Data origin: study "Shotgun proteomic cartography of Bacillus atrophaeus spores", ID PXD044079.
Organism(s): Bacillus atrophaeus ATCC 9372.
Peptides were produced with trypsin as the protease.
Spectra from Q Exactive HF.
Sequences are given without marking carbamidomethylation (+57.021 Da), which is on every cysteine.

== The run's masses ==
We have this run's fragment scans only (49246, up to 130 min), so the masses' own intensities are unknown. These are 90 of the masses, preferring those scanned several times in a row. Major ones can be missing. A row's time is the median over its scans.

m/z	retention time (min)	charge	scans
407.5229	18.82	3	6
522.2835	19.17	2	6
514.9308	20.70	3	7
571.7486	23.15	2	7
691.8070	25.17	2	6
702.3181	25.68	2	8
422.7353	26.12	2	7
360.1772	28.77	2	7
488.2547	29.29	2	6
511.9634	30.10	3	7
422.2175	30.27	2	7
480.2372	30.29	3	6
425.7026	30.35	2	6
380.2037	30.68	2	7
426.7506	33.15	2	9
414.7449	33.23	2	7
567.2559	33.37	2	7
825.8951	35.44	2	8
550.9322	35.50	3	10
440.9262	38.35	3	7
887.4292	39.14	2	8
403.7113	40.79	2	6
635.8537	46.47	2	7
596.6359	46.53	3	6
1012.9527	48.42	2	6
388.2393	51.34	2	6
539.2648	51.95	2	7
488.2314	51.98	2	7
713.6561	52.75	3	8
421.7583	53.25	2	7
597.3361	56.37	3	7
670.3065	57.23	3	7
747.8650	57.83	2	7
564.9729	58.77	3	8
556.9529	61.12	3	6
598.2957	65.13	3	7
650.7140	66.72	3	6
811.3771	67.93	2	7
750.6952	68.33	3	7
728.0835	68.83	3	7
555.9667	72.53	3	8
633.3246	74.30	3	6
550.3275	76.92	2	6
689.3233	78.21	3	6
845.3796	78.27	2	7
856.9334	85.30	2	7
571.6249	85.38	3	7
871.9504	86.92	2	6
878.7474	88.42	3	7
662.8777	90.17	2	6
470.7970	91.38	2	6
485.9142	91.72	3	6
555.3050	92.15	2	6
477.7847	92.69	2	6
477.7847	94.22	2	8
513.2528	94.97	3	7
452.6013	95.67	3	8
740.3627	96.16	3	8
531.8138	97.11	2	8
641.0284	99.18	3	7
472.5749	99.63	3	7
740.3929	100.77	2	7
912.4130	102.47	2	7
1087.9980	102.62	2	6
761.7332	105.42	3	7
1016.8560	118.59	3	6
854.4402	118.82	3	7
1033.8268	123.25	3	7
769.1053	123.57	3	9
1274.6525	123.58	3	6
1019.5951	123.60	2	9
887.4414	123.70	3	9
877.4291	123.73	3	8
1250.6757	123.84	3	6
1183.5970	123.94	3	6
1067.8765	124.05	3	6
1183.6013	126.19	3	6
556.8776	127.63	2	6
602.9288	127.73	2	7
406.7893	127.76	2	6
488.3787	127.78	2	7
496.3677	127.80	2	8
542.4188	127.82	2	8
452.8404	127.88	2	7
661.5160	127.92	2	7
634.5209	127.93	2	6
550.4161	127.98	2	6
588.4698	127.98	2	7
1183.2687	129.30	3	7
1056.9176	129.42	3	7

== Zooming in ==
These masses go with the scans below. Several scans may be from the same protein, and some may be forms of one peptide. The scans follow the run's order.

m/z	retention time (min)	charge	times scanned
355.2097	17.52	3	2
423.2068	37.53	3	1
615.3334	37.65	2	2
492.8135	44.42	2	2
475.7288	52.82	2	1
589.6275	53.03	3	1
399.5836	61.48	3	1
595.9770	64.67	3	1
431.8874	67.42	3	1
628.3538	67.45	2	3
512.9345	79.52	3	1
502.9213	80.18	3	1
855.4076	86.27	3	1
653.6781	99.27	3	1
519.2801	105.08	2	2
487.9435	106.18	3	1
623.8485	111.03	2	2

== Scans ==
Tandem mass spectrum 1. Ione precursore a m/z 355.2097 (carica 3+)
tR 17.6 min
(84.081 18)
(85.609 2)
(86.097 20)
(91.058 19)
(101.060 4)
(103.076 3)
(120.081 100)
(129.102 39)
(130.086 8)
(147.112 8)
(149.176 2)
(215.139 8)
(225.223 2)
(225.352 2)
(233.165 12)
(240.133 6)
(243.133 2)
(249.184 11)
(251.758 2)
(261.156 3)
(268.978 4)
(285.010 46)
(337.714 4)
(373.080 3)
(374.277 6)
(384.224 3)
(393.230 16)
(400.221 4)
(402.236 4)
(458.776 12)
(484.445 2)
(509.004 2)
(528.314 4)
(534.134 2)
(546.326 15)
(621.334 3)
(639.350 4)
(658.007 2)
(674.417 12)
Peptide: FLEKGDKVK, probability 99%
What each peak is:
  120.081 imm. F
  129.102 y1-H2O
  86.097 imm. L/I
  84.081 imm. K-NH3
  393.230 y7-H2O++
  546.326 y5
  233.165 a2
  674.417 y6
  458.776 y8++
  215.139 internal LE-CO
  147.112 y1
  130.086 y1-NH3
  374.277 y3
  337.714 y6++
  402.236 y7++
  400.221 internal GDKV
  528.314 y5-H2O
  261.156 b2
  243.133 internal LE

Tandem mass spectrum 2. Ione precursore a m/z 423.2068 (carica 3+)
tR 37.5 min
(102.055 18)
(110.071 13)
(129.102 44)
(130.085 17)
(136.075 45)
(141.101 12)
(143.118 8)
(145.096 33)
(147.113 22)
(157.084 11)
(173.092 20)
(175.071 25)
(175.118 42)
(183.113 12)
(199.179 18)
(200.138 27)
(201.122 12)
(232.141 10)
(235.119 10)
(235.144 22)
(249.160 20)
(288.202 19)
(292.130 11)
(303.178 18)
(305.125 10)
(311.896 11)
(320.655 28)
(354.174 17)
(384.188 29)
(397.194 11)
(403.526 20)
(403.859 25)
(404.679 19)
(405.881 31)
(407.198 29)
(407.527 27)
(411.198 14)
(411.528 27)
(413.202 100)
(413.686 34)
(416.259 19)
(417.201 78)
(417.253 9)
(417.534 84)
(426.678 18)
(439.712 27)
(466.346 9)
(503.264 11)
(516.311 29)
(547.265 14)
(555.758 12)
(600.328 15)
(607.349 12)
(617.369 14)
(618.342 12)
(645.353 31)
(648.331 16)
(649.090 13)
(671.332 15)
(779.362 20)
Peptide: SRQEALEIAGR, carrying a calcium ion in place of two protons (+37.947 Da) at an undetermined site, probability 90%
What each peak is:
  417.534 precursor-NH3+++
  417.201 precursor-H2O+++
  175.118 y1
  384.188 y7++
  439.712 y8-H2O++
  416.259 y4
  303.178 y3
  426.678 b7++
  102.055 imm. E
  292.130 y5++
  232.141 y2

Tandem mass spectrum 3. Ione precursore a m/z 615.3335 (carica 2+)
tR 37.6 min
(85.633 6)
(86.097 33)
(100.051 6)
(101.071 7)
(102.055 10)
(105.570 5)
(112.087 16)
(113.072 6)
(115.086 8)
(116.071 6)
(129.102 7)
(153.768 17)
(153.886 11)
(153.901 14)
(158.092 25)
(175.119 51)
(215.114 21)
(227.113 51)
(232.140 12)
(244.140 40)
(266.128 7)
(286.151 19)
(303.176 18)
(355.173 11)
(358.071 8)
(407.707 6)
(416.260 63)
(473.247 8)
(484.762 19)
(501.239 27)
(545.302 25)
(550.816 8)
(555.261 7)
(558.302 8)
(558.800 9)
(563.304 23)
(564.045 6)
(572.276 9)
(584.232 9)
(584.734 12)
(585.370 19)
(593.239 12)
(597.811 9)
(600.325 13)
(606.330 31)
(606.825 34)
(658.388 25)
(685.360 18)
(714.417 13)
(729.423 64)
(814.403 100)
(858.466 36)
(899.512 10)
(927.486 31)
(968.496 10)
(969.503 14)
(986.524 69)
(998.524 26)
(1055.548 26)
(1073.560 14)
Compared with scan 2, this peptide measures about 37.95 Da lighter. Shared peaks include that scan's y1, y2, y3 and y4. Shifted by that mass, divided by the ion's charge: scan 2's b7++ to 407.707.
Peptide: SRQEALEIAGR, probability 99%
What each peak is:
  814.403 b7
  986.524 y9
  729.423 y7
  416.260 y4
  175.119 y1
  227.113 b2-NH3
  244.140 b2
  858.466 y8
  86.097 imm. L/I
  606.330 precursor-H2O++
  927.486 b8
  501.239 b4
  998.524 b9
  1055.548 b10
  545.302 y5
  158.092 y1-NH3
  658.388 y6
  563.304 y10-NH3++
  215.114 y2-NH3
  484.762 y9-H2O++
  286.151 y3-NH3
  685.360 b6
  303.176 y3
  112.087 imm. R-NH3
  969.503 y9-NH3
  232.140 y2
  355.173 b3-NH3
  102.055 imm. E
  572.276 b5
  473.247 a4
  101.071 imm. Q
  407.707 b7++

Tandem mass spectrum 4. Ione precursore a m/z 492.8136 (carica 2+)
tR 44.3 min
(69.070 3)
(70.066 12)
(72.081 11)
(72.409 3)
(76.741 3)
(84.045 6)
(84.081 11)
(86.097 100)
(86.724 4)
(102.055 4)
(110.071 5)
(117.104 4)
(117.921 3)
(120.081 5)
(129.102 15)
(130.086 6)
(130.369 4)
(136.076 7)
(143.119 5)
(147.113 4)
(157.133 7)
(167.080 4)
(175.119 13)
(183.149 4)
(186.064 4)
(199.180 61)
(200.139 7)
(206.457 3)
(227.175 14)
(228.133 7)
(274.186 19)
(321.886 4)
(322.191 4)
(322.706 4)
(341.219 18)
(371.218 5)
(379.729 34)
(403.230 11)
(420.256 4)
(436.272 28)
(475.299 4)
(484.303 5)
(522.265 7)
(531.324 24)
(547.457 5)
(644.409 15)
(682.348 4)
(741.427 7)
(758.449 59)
Peptide: IINLKEVR, probability 99%
What each peak is:
  86.097 imm. L/I
  199.180 a2
  758.449 y6
  379.729 y6++
  436.272 y7++
  531.324 y4
  274.186 y2
  341.219 b3
  644.409 y5
  227.175 b2
  175.119 y1
  84.081 imm. K-NH3
  403.230 y3
  72.081 imm. V
  200.139 internal IN-CO
  228.133 internal IN
  741.427 y6-NH3
  84.045 imm. E-H2O
  484.303 precursor-NH3++
  371.218 y6-NH3++
  322.706 y5++
  102.055 imm. E

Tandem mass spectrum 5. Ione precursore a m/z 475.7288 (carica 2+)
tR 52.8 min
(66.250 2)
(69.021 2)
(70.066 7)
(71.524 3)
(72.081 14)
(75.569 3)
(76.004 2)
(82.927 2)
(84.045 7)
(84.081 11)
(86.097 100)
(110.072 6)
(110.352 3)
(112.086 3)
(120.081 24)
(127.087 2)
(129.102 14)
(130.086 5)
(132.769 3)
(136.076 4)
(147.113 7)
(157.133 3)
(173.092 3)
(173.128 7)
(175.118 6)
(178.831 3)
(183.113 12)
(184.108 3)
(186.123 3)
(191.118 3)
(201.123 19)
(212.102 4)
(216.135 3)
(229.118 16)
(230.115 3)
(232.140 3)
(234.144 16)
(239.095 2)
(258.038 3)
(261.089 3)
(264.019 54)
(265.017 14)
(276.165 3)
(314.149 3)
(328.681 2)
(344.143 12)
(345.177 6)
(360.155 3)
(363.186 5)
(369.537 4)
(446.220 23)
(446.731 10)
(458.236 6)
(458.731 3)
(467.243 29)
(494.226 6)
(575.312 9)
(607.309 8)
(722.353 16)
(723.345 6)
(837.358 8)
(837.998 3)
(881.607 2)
Peptide: LDDLMESK, probability 99%
What each peak is:
  86.097 imm. L/I
  201.123 a2
  234.144 y2
  229.118 b2
  129.102 y1-H2O
  344.143 b3
  84.081 imm. K-NH3
  607.309 y5
  837.358 y7
  84.045 imm. E-H2O
  147.113 y1
  494.226 y4
  345.177 y3-H2O
  130.086 y1-NH3
  363.186 y3
  360.155 internal DLM
  216.135 y2-H2O

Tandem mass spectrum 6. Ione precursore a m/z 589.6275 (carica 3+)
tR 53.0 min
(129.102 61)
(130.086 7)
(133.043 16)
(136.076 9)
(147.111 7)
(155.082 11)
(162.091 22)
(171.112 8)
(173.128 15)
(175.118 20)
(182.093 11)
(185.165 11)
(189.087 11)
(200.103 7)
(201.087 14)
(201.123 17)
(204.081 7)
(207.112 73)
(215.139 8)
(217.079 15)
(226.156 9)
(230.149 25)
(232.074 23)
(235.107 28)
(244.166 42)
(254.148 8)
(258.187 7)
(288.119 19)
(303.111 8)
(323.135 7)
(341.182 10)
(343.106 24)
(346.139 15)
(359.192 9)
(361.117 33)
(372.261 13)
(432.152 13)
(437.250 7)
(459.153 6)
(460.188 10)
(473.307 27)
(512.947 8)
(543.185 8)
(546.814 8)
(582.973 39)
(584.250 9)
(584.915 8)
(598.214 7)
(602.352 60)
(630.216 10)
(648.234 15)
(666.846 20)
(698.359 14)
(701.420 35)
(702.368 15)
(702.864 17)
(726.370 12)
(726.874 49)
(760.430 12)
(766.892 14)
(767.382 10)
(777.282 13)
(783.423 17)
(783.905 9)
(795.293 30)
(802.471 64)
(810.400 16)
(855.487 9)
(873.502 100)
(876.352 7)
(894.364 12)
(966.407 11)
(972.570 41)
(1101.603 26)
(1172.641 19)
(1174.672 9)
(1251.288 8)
Peptide: FSEACAEVATVETKPK, probability 99%
What each peak is:
  873.502 y8
  207.112 a2
  802.471 y7
  129.102 y1-H2O
  602.352 y5
  244.166 y2
  972.570 y9
  701.420 y6
  361.117 internal EAC
  795.293 b7
  235.107 b2
  473.307 y4
  1101.603 y10
  230.149 internal TK
  343.106 internal EAC-H2O
  232.074 internal AC
  666.846 y12++
  1172.641 y11
  288.119 internal SEA
  702.864 y13++ iso1
  201.123 internal TV
  133.043 imm. C(cam)
  810.400 y15++
  648.234 b6-H2O
  217.079 internal SE
  173.128 internal TV-CO
  702.368 y13++
  346.139 b3-H2O
  201.087 internal EA
  766.892 y14++
  432.152 internal EACA
  372.261 y3
  777.282 b7-H2O
  894.364 b8
  189.087 internal SE-CO
  460.188 internal CAEV
  341.182 internal ETK-H2O
  855.487 y8-H2O
  226.156 y2-H2O
  359.192 internal ETK
  303.111 internal ACA
  171.112 internal VA
  437.250 y8++
  876.352 b8-H2O
  204.081 internal AC-CO
  130.086 y1-NH3
  147.111 y1

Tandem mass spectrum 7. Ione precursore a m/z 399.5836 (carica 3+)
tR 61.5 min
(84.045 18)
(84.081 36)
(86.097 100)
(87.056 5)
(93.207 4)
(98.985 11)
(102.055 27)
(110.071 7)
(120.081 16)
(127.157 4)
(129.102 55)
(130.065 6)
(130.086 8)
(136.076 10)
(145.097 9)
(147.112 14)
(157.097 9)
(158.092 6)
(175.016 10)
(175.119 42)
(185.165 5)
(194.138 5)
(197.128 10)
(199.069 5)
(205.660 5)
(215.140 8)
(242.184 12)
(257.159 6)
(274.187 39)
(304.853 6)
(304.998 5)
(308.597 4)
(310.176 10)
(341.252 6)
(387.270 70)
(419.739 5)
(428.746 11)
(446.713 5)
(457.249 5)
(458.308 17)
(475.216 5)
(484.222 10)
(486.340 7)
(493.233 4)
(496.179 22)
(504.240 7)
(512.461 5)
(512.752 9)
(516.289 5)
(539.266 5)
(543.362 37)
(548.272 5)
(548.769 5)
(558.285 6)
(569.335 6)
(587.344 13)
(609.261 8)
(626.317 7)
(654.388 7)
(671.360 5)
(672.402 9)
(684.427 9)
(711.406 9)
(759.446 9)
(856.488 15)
Peptide: IKVPSEGVLVR, probability 99%
What each peak is:
  86.097 imm. L/I
  387.270 y3
  129.102 internal GV-CO
  175.119 y1
  274.187 y2
  543.362 y5
  84.081 imm. K-NH3
  102.055 imm. E
  84.045 imm. E-H2O
  856.488 y8
  242.184 b2
  428.746 y8++
  197.128 internal VP
  711.406 b7
  759.446 y7
  672.402 y6
  157.097 internal GV
  654.388 b6
  486.340 y4
  158.092 y1-NH3
  257.159 y2-NH3
  341.252 b3
  194.138 y3++
  419.739 y8-H2O++

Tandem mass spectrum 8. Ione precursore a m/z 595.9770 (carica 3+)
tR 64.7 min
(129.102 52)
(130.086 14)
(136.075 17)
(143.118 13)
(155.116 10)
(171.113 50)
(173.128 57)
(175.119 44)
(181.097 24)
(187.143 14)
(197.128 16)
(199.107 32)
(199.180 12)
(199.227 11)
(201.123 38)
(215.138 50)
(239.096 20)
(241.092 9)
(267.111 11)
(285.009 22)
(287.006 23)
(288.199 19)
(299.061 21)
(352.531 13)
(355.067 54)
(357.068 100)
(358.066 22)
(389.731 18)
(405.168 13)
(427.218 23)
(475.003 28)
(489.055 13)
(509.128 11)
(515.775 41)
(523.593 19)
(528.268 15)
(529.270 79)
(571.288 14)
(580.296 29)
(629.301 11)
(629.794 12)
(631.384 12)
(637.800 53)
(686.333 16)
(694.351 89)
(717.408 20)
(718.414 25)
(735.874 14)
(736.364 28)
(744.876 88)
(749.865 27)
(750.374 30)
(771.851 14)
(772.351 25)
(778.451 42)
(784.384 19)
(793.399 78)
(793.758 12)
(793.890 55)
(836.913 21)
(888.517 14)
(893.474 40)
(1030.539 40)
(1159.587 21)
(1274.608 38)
Peptide: LSPTIDEHDFNTKLR, probability 99%
What each peak is:
  694.351 y11++
  744.876 y12++
  529.270 y13+++
  793.399 y13++
  173.128 a2
  637.800 y10++
  171.113 internal PT-CO
  215.138 internal TI
  175.119 y1
  778.451 y6
  515.775 y8++
  893.474 y7
  1030.539 y8
  201.123 b2
  1274.608 y10
  199.107 internal PT
  750.374 b13++ iso1
  580.296 y9++
  736.364 y12-NH3++
  749.865 b13++
  181.097 internal PT-H2O
  427.218 internal PTID
  1159.587 y9
  836.913 y14++
  784.384 y13-H2O++
  288.199 y2
  389.731 y6++
  197.128 internal TI-H2O
  735.874 y12-H2O++
  187.143 internal TI-CO
  571.288 y9-H2O++
  631.384 y5
  629.301 y10-NH3++

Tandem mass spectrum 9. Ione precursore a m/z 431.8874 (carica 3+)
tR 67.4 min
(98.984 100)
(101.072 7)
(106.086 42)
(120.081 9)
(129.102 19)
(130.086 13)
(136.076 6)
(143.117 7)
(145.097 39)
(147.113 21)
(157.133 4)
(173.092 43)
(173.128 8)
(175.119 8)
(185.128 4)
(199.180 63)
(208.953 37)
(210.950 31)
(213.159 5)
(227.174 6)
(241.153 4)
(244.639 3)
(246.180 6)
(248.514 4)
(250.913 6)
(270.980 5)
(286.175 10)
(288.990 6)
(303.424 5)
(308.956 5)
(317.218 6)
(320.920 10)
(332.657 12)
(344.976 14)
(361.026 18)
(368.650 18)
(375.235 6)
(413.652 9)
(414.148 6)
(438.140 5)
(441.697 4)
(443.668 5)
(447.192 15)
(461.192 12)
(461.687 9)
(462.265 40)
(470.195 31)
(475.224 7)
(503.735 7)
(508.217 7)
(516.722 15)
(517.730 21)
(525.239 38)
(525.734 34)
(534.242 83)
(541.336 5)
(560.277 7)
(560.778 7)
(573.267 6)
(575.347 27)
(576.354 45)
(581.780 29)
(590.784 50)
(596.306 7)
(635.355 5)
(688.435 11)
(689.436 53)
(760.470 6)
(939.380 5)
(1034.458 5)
Peptide: LIGQNGDQLGIK and a calcium ion in place of two protons (+37.947 Da), position not fixed by the fragments, probability 90%
What each peak is:
  534.242 y10++
  199.180 a2
  590.784 y11++
  525.239 y10-H2O++
  525.734 y10-NH3++
  581.780 y11-H2O++
  147.113 y1
  129.102 y1-H2O
  130.086 y1-NH3
  101.072 imm. Q
  317.218 y3
  227.174 b2
  1034.458 b10
  541.336 y5-NH3
  441.697 y8++

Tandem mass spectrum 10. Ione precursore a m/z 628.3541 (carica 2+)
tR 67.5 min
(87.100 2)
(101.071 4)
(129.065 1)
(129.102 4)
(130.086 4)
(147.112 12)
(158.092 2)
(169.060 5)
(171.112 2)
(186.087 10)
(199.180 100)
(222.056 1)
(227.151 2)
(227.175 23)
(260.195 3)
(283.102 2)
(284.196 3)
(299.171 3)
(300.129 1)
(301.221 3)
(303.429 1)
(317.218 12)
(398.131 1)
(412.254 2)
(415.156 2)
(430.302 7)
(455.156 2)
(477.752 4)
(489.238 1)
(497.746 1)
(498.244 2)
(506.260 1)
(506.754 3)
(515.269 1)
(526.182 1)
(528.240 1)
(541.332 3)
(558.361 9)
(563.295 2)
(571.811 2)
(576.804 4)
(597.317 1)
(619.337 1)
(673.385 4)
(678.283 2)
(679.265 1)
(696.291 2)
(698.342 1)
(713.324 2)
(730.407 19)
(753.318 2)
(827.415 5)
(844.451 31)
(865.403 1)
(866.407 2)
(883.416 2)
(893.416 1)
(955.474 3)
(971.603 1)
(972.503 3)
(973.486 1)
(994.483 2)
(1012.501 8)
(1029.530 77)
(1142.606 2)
Against scan 9, this peptide measures about 37.95 Da lighter. The peaks in common include that scan's b2, y1 and y3. Moved by the same mass, divided by the ion's charge: that scan's y10++ to 515.269, y11++ to 571.811.
Peptide: LIGQNGDQLGIK, probability 99%
What each peak is:
  199.180 a2
  1029.530 y10
  844.451 y8
  227.175 b2
  730.407 y7
  317.218 y3
  147.112 y1
  186.087 internal GQ
  558.361 y5
  1012.501 y10-NH3
  430.302 y4
  673.385 y6
  101.071 imm. Q
  477.752 y9-H2O++
  129.102 y1-H2O
  130.086 y1-NH3
  506.754 y10-NH3++
  299.171 internal IGQ
  955.474 y9-NH3
  541.332 y5-NH3
  260.195 y2
  284.196 b3
  972.503 y9
  1142.606 y11
  571.811 y11++
  412.254 b4
  563.295 y11-NH3++
  171.112 internal IG
  415.156 internal QNGD
  158.092 internal GQ-CO
  300.129 internal GQN
  515.269 y10++
  698.342 b7
  506.260 y10-H2O++

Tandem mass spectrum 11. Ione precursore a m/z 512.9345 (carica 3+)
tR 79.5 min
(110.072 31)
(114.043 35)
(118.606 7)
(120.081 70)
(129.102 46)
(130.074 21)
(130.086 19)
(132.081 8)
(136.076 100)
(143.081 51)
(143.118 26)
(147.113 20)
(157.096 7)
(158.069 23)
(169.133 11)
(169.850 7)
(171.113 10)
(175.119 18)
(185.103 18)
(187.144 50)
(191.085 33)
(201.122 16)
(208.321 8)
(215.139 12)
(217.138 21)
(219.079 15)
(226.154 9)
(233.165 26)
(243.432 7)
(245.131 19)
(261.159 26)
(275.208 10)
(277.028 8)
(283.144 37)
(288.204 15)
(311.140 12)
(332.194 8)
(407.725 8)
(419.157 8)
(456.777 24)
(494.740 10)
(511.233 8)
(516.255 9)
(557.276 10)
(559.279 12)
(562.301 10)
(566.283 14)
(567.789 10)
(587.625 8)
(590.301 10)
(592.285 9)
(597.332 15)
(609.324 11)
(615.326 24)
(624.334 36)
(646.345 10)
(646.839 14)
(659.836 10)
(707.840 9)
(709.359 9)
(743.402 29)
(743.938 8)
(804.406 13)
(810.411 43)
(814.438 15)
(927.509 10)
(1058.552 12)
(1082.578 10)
Peptide: SMFLMLAPKNEKQ, probability 95%
What each peak is:
  120.081 imm. F
  191.085 a2
  743.402 y6
  814.438 y7
  219.079 b2
  1058.552 y9
  927.509 y8
  646.345 y5
  407.725 y7++

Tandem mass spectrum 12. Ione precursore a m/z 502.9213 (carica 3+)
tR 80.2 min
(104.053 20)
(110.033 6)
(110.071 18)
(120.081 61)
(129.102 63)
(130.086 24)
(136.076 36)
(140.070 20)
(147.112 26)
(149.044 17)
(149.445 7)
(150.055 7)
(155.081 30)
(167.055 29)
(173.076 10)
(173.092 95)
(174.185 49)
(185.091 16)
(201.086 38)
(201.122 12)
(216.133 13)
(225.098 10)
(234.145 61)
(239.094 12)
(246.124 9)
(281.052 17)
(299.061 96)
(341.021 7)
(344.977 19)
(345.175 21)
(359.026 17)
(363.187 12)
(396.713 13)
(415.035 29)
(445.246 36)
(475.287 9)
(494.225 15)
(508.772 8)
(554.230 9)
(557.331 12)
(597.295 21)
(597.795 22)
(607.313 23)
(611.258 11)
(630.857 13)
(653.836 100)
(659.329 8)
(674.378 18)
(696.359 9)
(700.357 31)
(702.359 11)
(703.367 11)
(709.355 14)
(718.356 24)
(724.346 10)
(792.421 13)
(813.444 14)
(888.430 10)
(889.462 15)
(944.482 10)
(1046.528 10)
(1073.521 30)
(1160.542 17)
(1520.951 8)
Against scan 5, this peptide measures about 556.30 Da heavier. Shared peaks include that scan's y1, y2, y3, y4 and y5.
Peptide: AELSRLDDLMESK, probability 99%
What each peak is:
  653.836 y11++
  173.092 a2
  129.102 y1-H2O
  234.145 y2
  201.086 b2
  147.112 y1
  130.086 y1-NH3
  718.356 y12++
  607.313 y5
  597.795 y10++ iso1
  345.175 y3-H2O
  597.295 y10++
  104.053 imm. M
  494.225 y4
  709.355 y12-H2O++
  216.133 y2-H2O
  363.187 y3

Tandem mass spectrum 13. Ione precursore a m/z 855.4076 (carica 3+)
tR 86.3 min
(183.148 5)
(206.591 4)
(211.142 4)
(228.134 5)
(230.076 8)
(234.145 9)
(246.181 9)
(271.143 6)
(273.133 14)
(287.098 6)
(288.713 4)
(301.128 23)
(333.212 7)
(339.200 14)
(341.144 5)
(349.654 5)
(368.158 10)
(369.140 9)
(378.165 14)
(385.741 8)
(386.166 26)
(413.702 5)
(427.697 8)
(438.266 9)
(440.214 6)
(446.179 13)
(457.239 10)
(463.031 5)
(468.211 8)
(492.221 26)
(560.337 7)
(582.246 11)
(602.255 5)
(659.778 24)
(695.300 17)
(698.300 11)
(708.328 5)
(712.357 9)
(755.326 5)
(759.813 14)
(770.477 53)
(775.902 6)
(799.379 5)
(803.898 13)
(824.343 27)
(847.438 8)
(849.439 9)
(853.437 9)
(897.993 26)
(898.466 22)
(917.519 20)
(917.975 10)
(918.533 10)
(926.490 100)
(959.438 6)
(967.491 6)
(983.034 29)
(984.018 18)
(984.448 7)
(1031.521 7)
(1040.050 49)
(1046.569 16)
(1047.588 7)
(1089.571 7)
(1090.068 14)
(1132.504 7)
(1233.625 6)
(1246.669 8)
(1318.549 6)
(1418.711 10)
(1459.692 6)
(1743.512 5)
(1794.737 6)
Peptide: HYYPHGVEYGDAEEFPIQVVSK, probability 99%
What each peak is:
  770.477 y7
  824.343 b14++
  492.221 b8++
  659.778 b11++
  301.128 b2
  695.300 b12++
  1046.569 y9
  759.813 b13++
  339.200 internal PIQ
  378.165 b6++
  273.133 a2
  446.179 b3-H2O
  698.300 b5
  1418.711 y13
  234.145 y2
  438.266 internal PIQV
  427.697 b7++
  385.741 y7++
  1246.669 y11
  333.212 y3
  560.337 y5
  1794.737 b15
  1318.549 b11
  602.255 b10++
  755.326 b6
  349.654 b5++

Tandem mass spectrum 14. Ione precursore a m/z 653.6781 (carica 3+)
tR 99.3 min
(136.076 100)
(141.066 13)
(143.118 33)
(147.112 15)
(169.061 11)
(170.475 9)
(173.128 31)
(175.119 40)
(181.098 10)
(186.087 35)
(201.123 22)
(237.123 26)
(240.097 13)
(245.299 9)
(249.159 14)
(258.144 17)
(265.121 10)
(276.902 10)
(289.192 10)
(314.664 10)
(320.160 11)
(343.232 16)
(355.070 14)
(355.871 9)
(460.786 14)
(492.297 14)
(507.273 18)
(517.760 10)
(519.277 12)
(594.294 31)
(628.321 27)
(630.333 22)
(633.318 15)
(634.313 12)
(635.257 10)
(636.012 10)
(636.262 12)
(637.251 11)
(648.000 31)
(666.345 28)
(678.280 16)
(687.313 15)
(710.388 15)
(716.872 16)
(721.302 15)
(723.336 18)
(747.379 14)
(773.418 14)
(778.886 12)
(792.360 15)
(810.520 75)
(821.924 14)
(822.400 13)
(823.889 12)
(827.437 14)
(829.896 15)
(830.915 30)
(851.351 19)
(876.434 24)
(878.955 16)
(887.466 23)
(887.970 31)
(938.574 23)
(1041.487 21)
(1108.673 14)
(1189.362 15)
Peptide: no reliable match

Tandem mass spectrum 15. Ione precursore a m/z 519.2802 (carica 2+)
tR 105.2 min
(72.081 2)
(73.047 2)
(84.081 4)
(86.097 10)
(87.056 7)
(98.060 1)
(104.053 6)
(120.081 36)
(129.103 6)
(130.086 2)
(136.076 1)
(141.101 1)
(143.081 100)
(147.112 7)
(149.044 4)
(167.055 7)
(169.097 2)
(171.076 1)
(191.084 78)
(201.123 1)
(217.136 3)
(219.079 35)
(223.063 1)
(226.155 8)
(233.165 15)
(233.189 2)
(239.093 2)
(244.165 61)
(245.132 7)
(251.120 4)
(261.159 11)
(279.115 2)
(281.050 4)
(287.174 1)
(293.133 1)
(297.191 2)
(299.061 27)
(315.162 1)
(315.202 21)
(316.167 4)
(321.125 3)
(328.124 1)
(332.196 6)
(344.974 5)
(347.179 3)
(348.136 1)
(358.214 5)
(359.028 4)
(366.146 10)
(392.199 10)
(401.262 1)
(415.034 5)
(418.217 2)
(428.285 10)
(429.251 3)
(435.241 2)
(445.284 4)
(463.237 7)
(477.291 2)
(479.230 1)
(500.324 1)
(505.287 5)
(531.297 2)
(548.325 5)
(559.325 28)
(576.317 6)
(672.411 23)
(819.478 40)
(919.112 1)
Relative to scan 11, the neutral mass is about 499.24 Da lighter. The peaks in common include scan 11's b2. Moved by the same mass: that scan's y5 to 147.112 (y1 here), y6 to 244.165 (y2 here), y7 to 315.202 (y3 here), y9 to 559.325 (y5 here).
Peptide: SMFLMLAPK, probability 99%
What each peak is:
  191.084 a2
  244.165 y2
  819.478 y7
  120.081 imm. F
  219.079 b2
  559.325 y5
  672.411 y6
  315.202 y3
  233.165 internal FL-CO
  261.159 internal FL
  428.285 y4
  392.199 internal MFL
  366.146 b3
  86.097 imm. L/I
  226.155 y2-H2O
  147.112 y1
  245.132 internal LM
  129.103 y1-H2O
  104.053 imm. M
  358.214 internal LML
  505.287 internal FLML
  316.167 internal MLA
  84.081 imm. K-NH3
  251.120 internal MF-CO
  217.136 internal LM-CO
  429.251 internal LMLA
  130.086 y1-NH3
  297.191 y3-H2O
  279.115 internal MF
  169.097 internal AP
  348.136 b3-H2O
  479.230 b4
  141.101 internal AP-CO

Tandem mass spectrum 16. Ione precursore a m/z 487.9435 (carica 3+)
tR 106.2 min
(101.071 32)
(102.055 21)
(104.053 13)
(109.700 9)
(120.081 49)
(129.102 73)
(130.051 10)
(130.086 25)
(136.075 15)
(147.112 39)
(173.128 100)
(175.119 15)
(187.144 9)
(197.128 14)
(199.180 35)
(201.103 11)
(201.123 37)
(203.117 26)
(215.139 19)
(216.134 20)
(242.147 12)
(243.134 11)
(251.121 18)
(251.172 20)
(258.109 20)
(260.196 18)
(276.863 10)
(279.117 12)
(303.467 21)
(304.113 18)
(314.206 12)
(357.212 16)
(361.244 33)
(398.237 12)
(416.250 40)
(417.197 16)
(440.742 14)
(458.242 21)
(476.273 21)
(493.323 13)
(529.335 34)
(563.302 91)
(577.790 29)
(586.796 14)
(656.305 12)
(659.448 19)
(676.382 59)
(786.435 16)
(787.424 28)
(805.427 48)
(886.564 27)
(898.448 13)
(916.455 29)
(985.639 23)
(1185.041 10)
Peptide: SKSLIQEISDTLK, probability 99%
What each peak is:
  563.302 y5
  129.102 y1-H2O
  676.382 y6
  805.427 y7
  416.250 b4
  147.112 y1
  529.335 b5
  361.244 y3
  101.071 imm. Q
  916.455 y8-NH3
  787.424 y7-H2O
  130.086 y1-NH3
  458.242 y8-H2O++
  102.055 imm. E
  476.273 y4
  216.134 b2
  304.113 internal SDT
  260.196 y2
  786.435 b7
  417.197 internal ISDT
  398.237 b4-H2O
  314.206 internal SLI

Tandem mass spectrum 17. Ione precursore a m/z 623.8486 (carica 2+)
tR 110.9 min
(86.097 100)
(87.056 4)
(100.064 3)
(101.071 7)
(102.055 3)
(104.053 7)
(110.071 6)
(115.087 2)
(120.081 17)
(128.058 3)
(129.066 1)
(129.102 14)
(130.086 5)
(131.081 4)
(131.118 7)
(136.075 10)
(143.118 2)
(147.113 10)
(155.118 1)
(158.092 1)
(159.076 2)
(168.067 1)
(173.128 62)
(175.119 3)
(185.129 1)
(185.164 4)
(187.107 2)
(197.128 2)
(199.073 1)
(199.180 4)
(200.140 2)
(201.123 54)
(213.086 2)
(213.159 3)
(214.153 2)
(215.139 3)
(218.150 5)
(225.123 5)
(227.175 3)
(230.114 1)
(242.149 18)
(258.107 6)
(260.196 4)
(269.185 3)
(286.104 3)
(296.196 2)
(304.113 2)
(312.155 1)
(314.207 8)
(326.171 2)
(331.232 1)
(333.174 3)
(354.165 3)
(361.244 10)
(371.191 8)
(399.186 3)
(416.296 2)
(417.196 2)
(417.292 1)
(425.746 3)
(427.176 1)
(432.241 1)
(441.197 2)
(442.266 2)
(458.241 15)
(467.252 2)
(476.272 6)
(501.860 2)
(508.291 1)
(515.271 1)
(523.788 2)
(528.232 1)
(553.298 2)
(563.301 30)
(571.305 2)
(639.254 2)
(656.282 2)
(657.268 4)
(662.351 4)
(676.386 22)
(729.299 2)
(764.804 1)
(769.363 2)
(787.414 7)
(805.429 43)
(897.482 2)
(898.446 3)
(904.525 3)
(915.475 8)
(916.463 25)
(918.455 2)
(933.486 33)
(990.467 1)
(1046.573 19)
Relative to scan 16, this peptide measures about 215.13 Da lighter. The peaks in common include that scan's y1, y2, y3, y4, y5, y6 and y7. Shifted by that mass: that scan's b4 to 201.123 (b2 here), b5 to 314.207 (b3 here), b7 to 571.305 (b5 here).
Peptide: SLIQEISDTLK, probability 99%
What each peak is:
  86.097 imm. L/I
  173.128 a2
  201.123 b2
  805.429 y7
  933.486 y8
  563.301 y5
  916.463 y8-NH3
  676.386 y6
  1046.573 y9
  242.149 internal IQ
  458.241 y8-H2O++
  129.102 y1-H2O
  147.113 y1
  361.244 y3
  314.207 b3
  915.475 y8-H2O
  371.191 internal IQE
  787.414 y7-H2O
  101.071 imm. Q
  476.272 y4
  258.107 internal QE
  130.086 y1-NH3
  199.180 internal LI-CO
  260.196 y2
  227.175 internal LI
  215.139 internal TL
  102.055 imm. E
  286.104 internal SDT-H2O
  523.788 y9++
  304.113 internal SDT
  467.252 y8++
  571.305 b5
  417.196 internal ISDT
  296.196 b3-H2O
  197.128 internal TL-H2O
  442.266 b4
  214.153 internal IQ-CO
  553.298 b5-H2O
  515.271 y9-NH3++
  230.114 internal QE-CO

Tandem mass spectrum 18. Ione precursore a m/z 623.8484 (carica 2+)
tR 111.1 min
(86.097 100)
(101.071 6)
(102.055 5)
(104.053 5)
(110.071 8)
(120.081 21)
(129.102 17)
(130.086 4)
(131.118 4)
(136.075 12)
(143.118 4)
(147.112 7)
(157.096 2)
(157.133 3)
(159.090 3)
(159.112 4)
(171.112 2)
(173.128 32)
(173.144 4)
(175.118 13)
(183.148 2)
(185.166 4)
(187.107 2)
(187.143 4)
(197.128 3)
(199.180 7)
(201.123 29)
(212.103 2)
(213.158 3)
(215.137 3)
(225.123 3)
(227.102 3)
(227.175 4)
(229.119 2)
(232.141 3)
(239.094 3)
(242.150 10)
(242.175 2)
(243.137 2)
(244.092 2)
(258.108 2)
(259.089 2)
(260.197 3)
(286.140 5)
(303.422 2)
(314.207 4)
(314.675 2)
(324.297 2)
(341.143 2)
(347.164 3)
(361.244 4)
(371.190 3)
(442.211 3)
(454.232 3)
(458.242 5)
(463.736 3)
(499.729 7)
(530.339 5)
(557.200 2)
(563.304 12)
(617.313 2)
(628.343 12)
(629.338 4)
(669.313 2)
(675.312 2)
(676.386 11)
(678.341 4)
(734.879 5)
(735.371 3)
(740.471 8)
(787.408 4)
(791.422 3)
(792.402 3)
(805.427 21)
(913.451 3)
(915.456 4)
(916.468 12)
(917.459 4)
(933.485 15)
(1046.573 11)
The same precursor as scan 17 and at about the same time. The peaks in common include that scan's y1, y2, y3, y5, y6, y7, y8 and y9.
Peptide: SLIQEISDTLK, probability 99%
What each peak is:
  86.097 imm. L/I
  173.128 a2
  201.123 b2
  805.427 y7
  129.102 y1-H2O
  933.485 y8
  916.468 y8-NH3
  563.304 y5
  676.386 y6
  1046.573 y9
  242.150 internal IQ
  199.180 internal LI-CO
  147.112 y1
  101.071 imm. Q
  102.055 imm. E
  458.242 y8-H2O++
  130.086 y1-NH3
  361.244 y3
  227.175 internal LI
  187.143 internal TL-CO
  314.207 b3
  197.128 internal TL-H2O
  371.190 internal IQE
  260.197 y2
  215.137 internal TL
  258.108 internal QE

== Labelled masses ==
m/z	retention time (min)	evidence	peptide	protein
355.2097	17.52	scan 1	FLEKGDKVK	infC
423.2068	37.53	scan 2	SRQEALEIAGR + a calcium ion in place of two protons (+37.947 Da) (site open)	infC
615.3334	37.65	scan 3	SRQEALEIAGR	infC
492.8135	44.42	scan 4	IINLKEVR	infC
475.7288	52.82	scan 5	LDDLMESK	YugN-like family protein (A0ABM5LWA6)
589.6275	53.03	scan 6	FSEACAEVATVETKPK	infC
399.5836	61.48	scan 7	IKVPSEGVLVR	Morphogenetic protein associated with SpoVID (A0ABM5LZM1)
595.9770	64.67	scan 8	LSPTIDEHDFNTKLR	infC
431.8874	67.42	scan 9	LIGQNGDQLGIK, carrying a calcium ion in place of two protons (+37.947 Da) at an undetermined site	infC
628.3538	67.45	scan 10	LIGQNGDQLGIK	infC
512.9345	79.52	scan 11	SMFLMLAPKNEKQ	infC
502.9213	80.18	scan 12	AELSRLDDLMESK	YugN-like family protein (A0ABM5LWA6)
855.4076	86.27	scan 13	HYYPHGVEYGDAEEFPIQVVSK	YugN-like family protein (A0ABM5LWA6)
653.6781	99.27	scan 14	unknown	-
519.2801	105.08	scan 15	SMFLMLAPK	infC
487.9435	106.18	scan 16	SKSLIQEISDTLK	YugN-like family protein (A0ABM5LWA6)
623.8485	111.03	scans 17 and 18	SLIQEISDTLK	YugN-like family protein (A0ABM5LWA6)

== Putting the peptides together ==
- Scans 1, 2, 3, 4, 6, 8, 9, 10, 11 and 15: 8 peptides of Translation initiation factor IF-3 (infC, A0ABN3ZDV7). These scans cover residues 13-35, 77-99, 104-112, 135-150 and 155-167 of its 167 residues.
- Scans 5, 12, 13, 16, 17 and 18: 5 peptides of YugN-like family protein (BATR1942_05245, A0ABM5LWA6). These scans cover residues 13-25 and 81-115 of its 119 residues.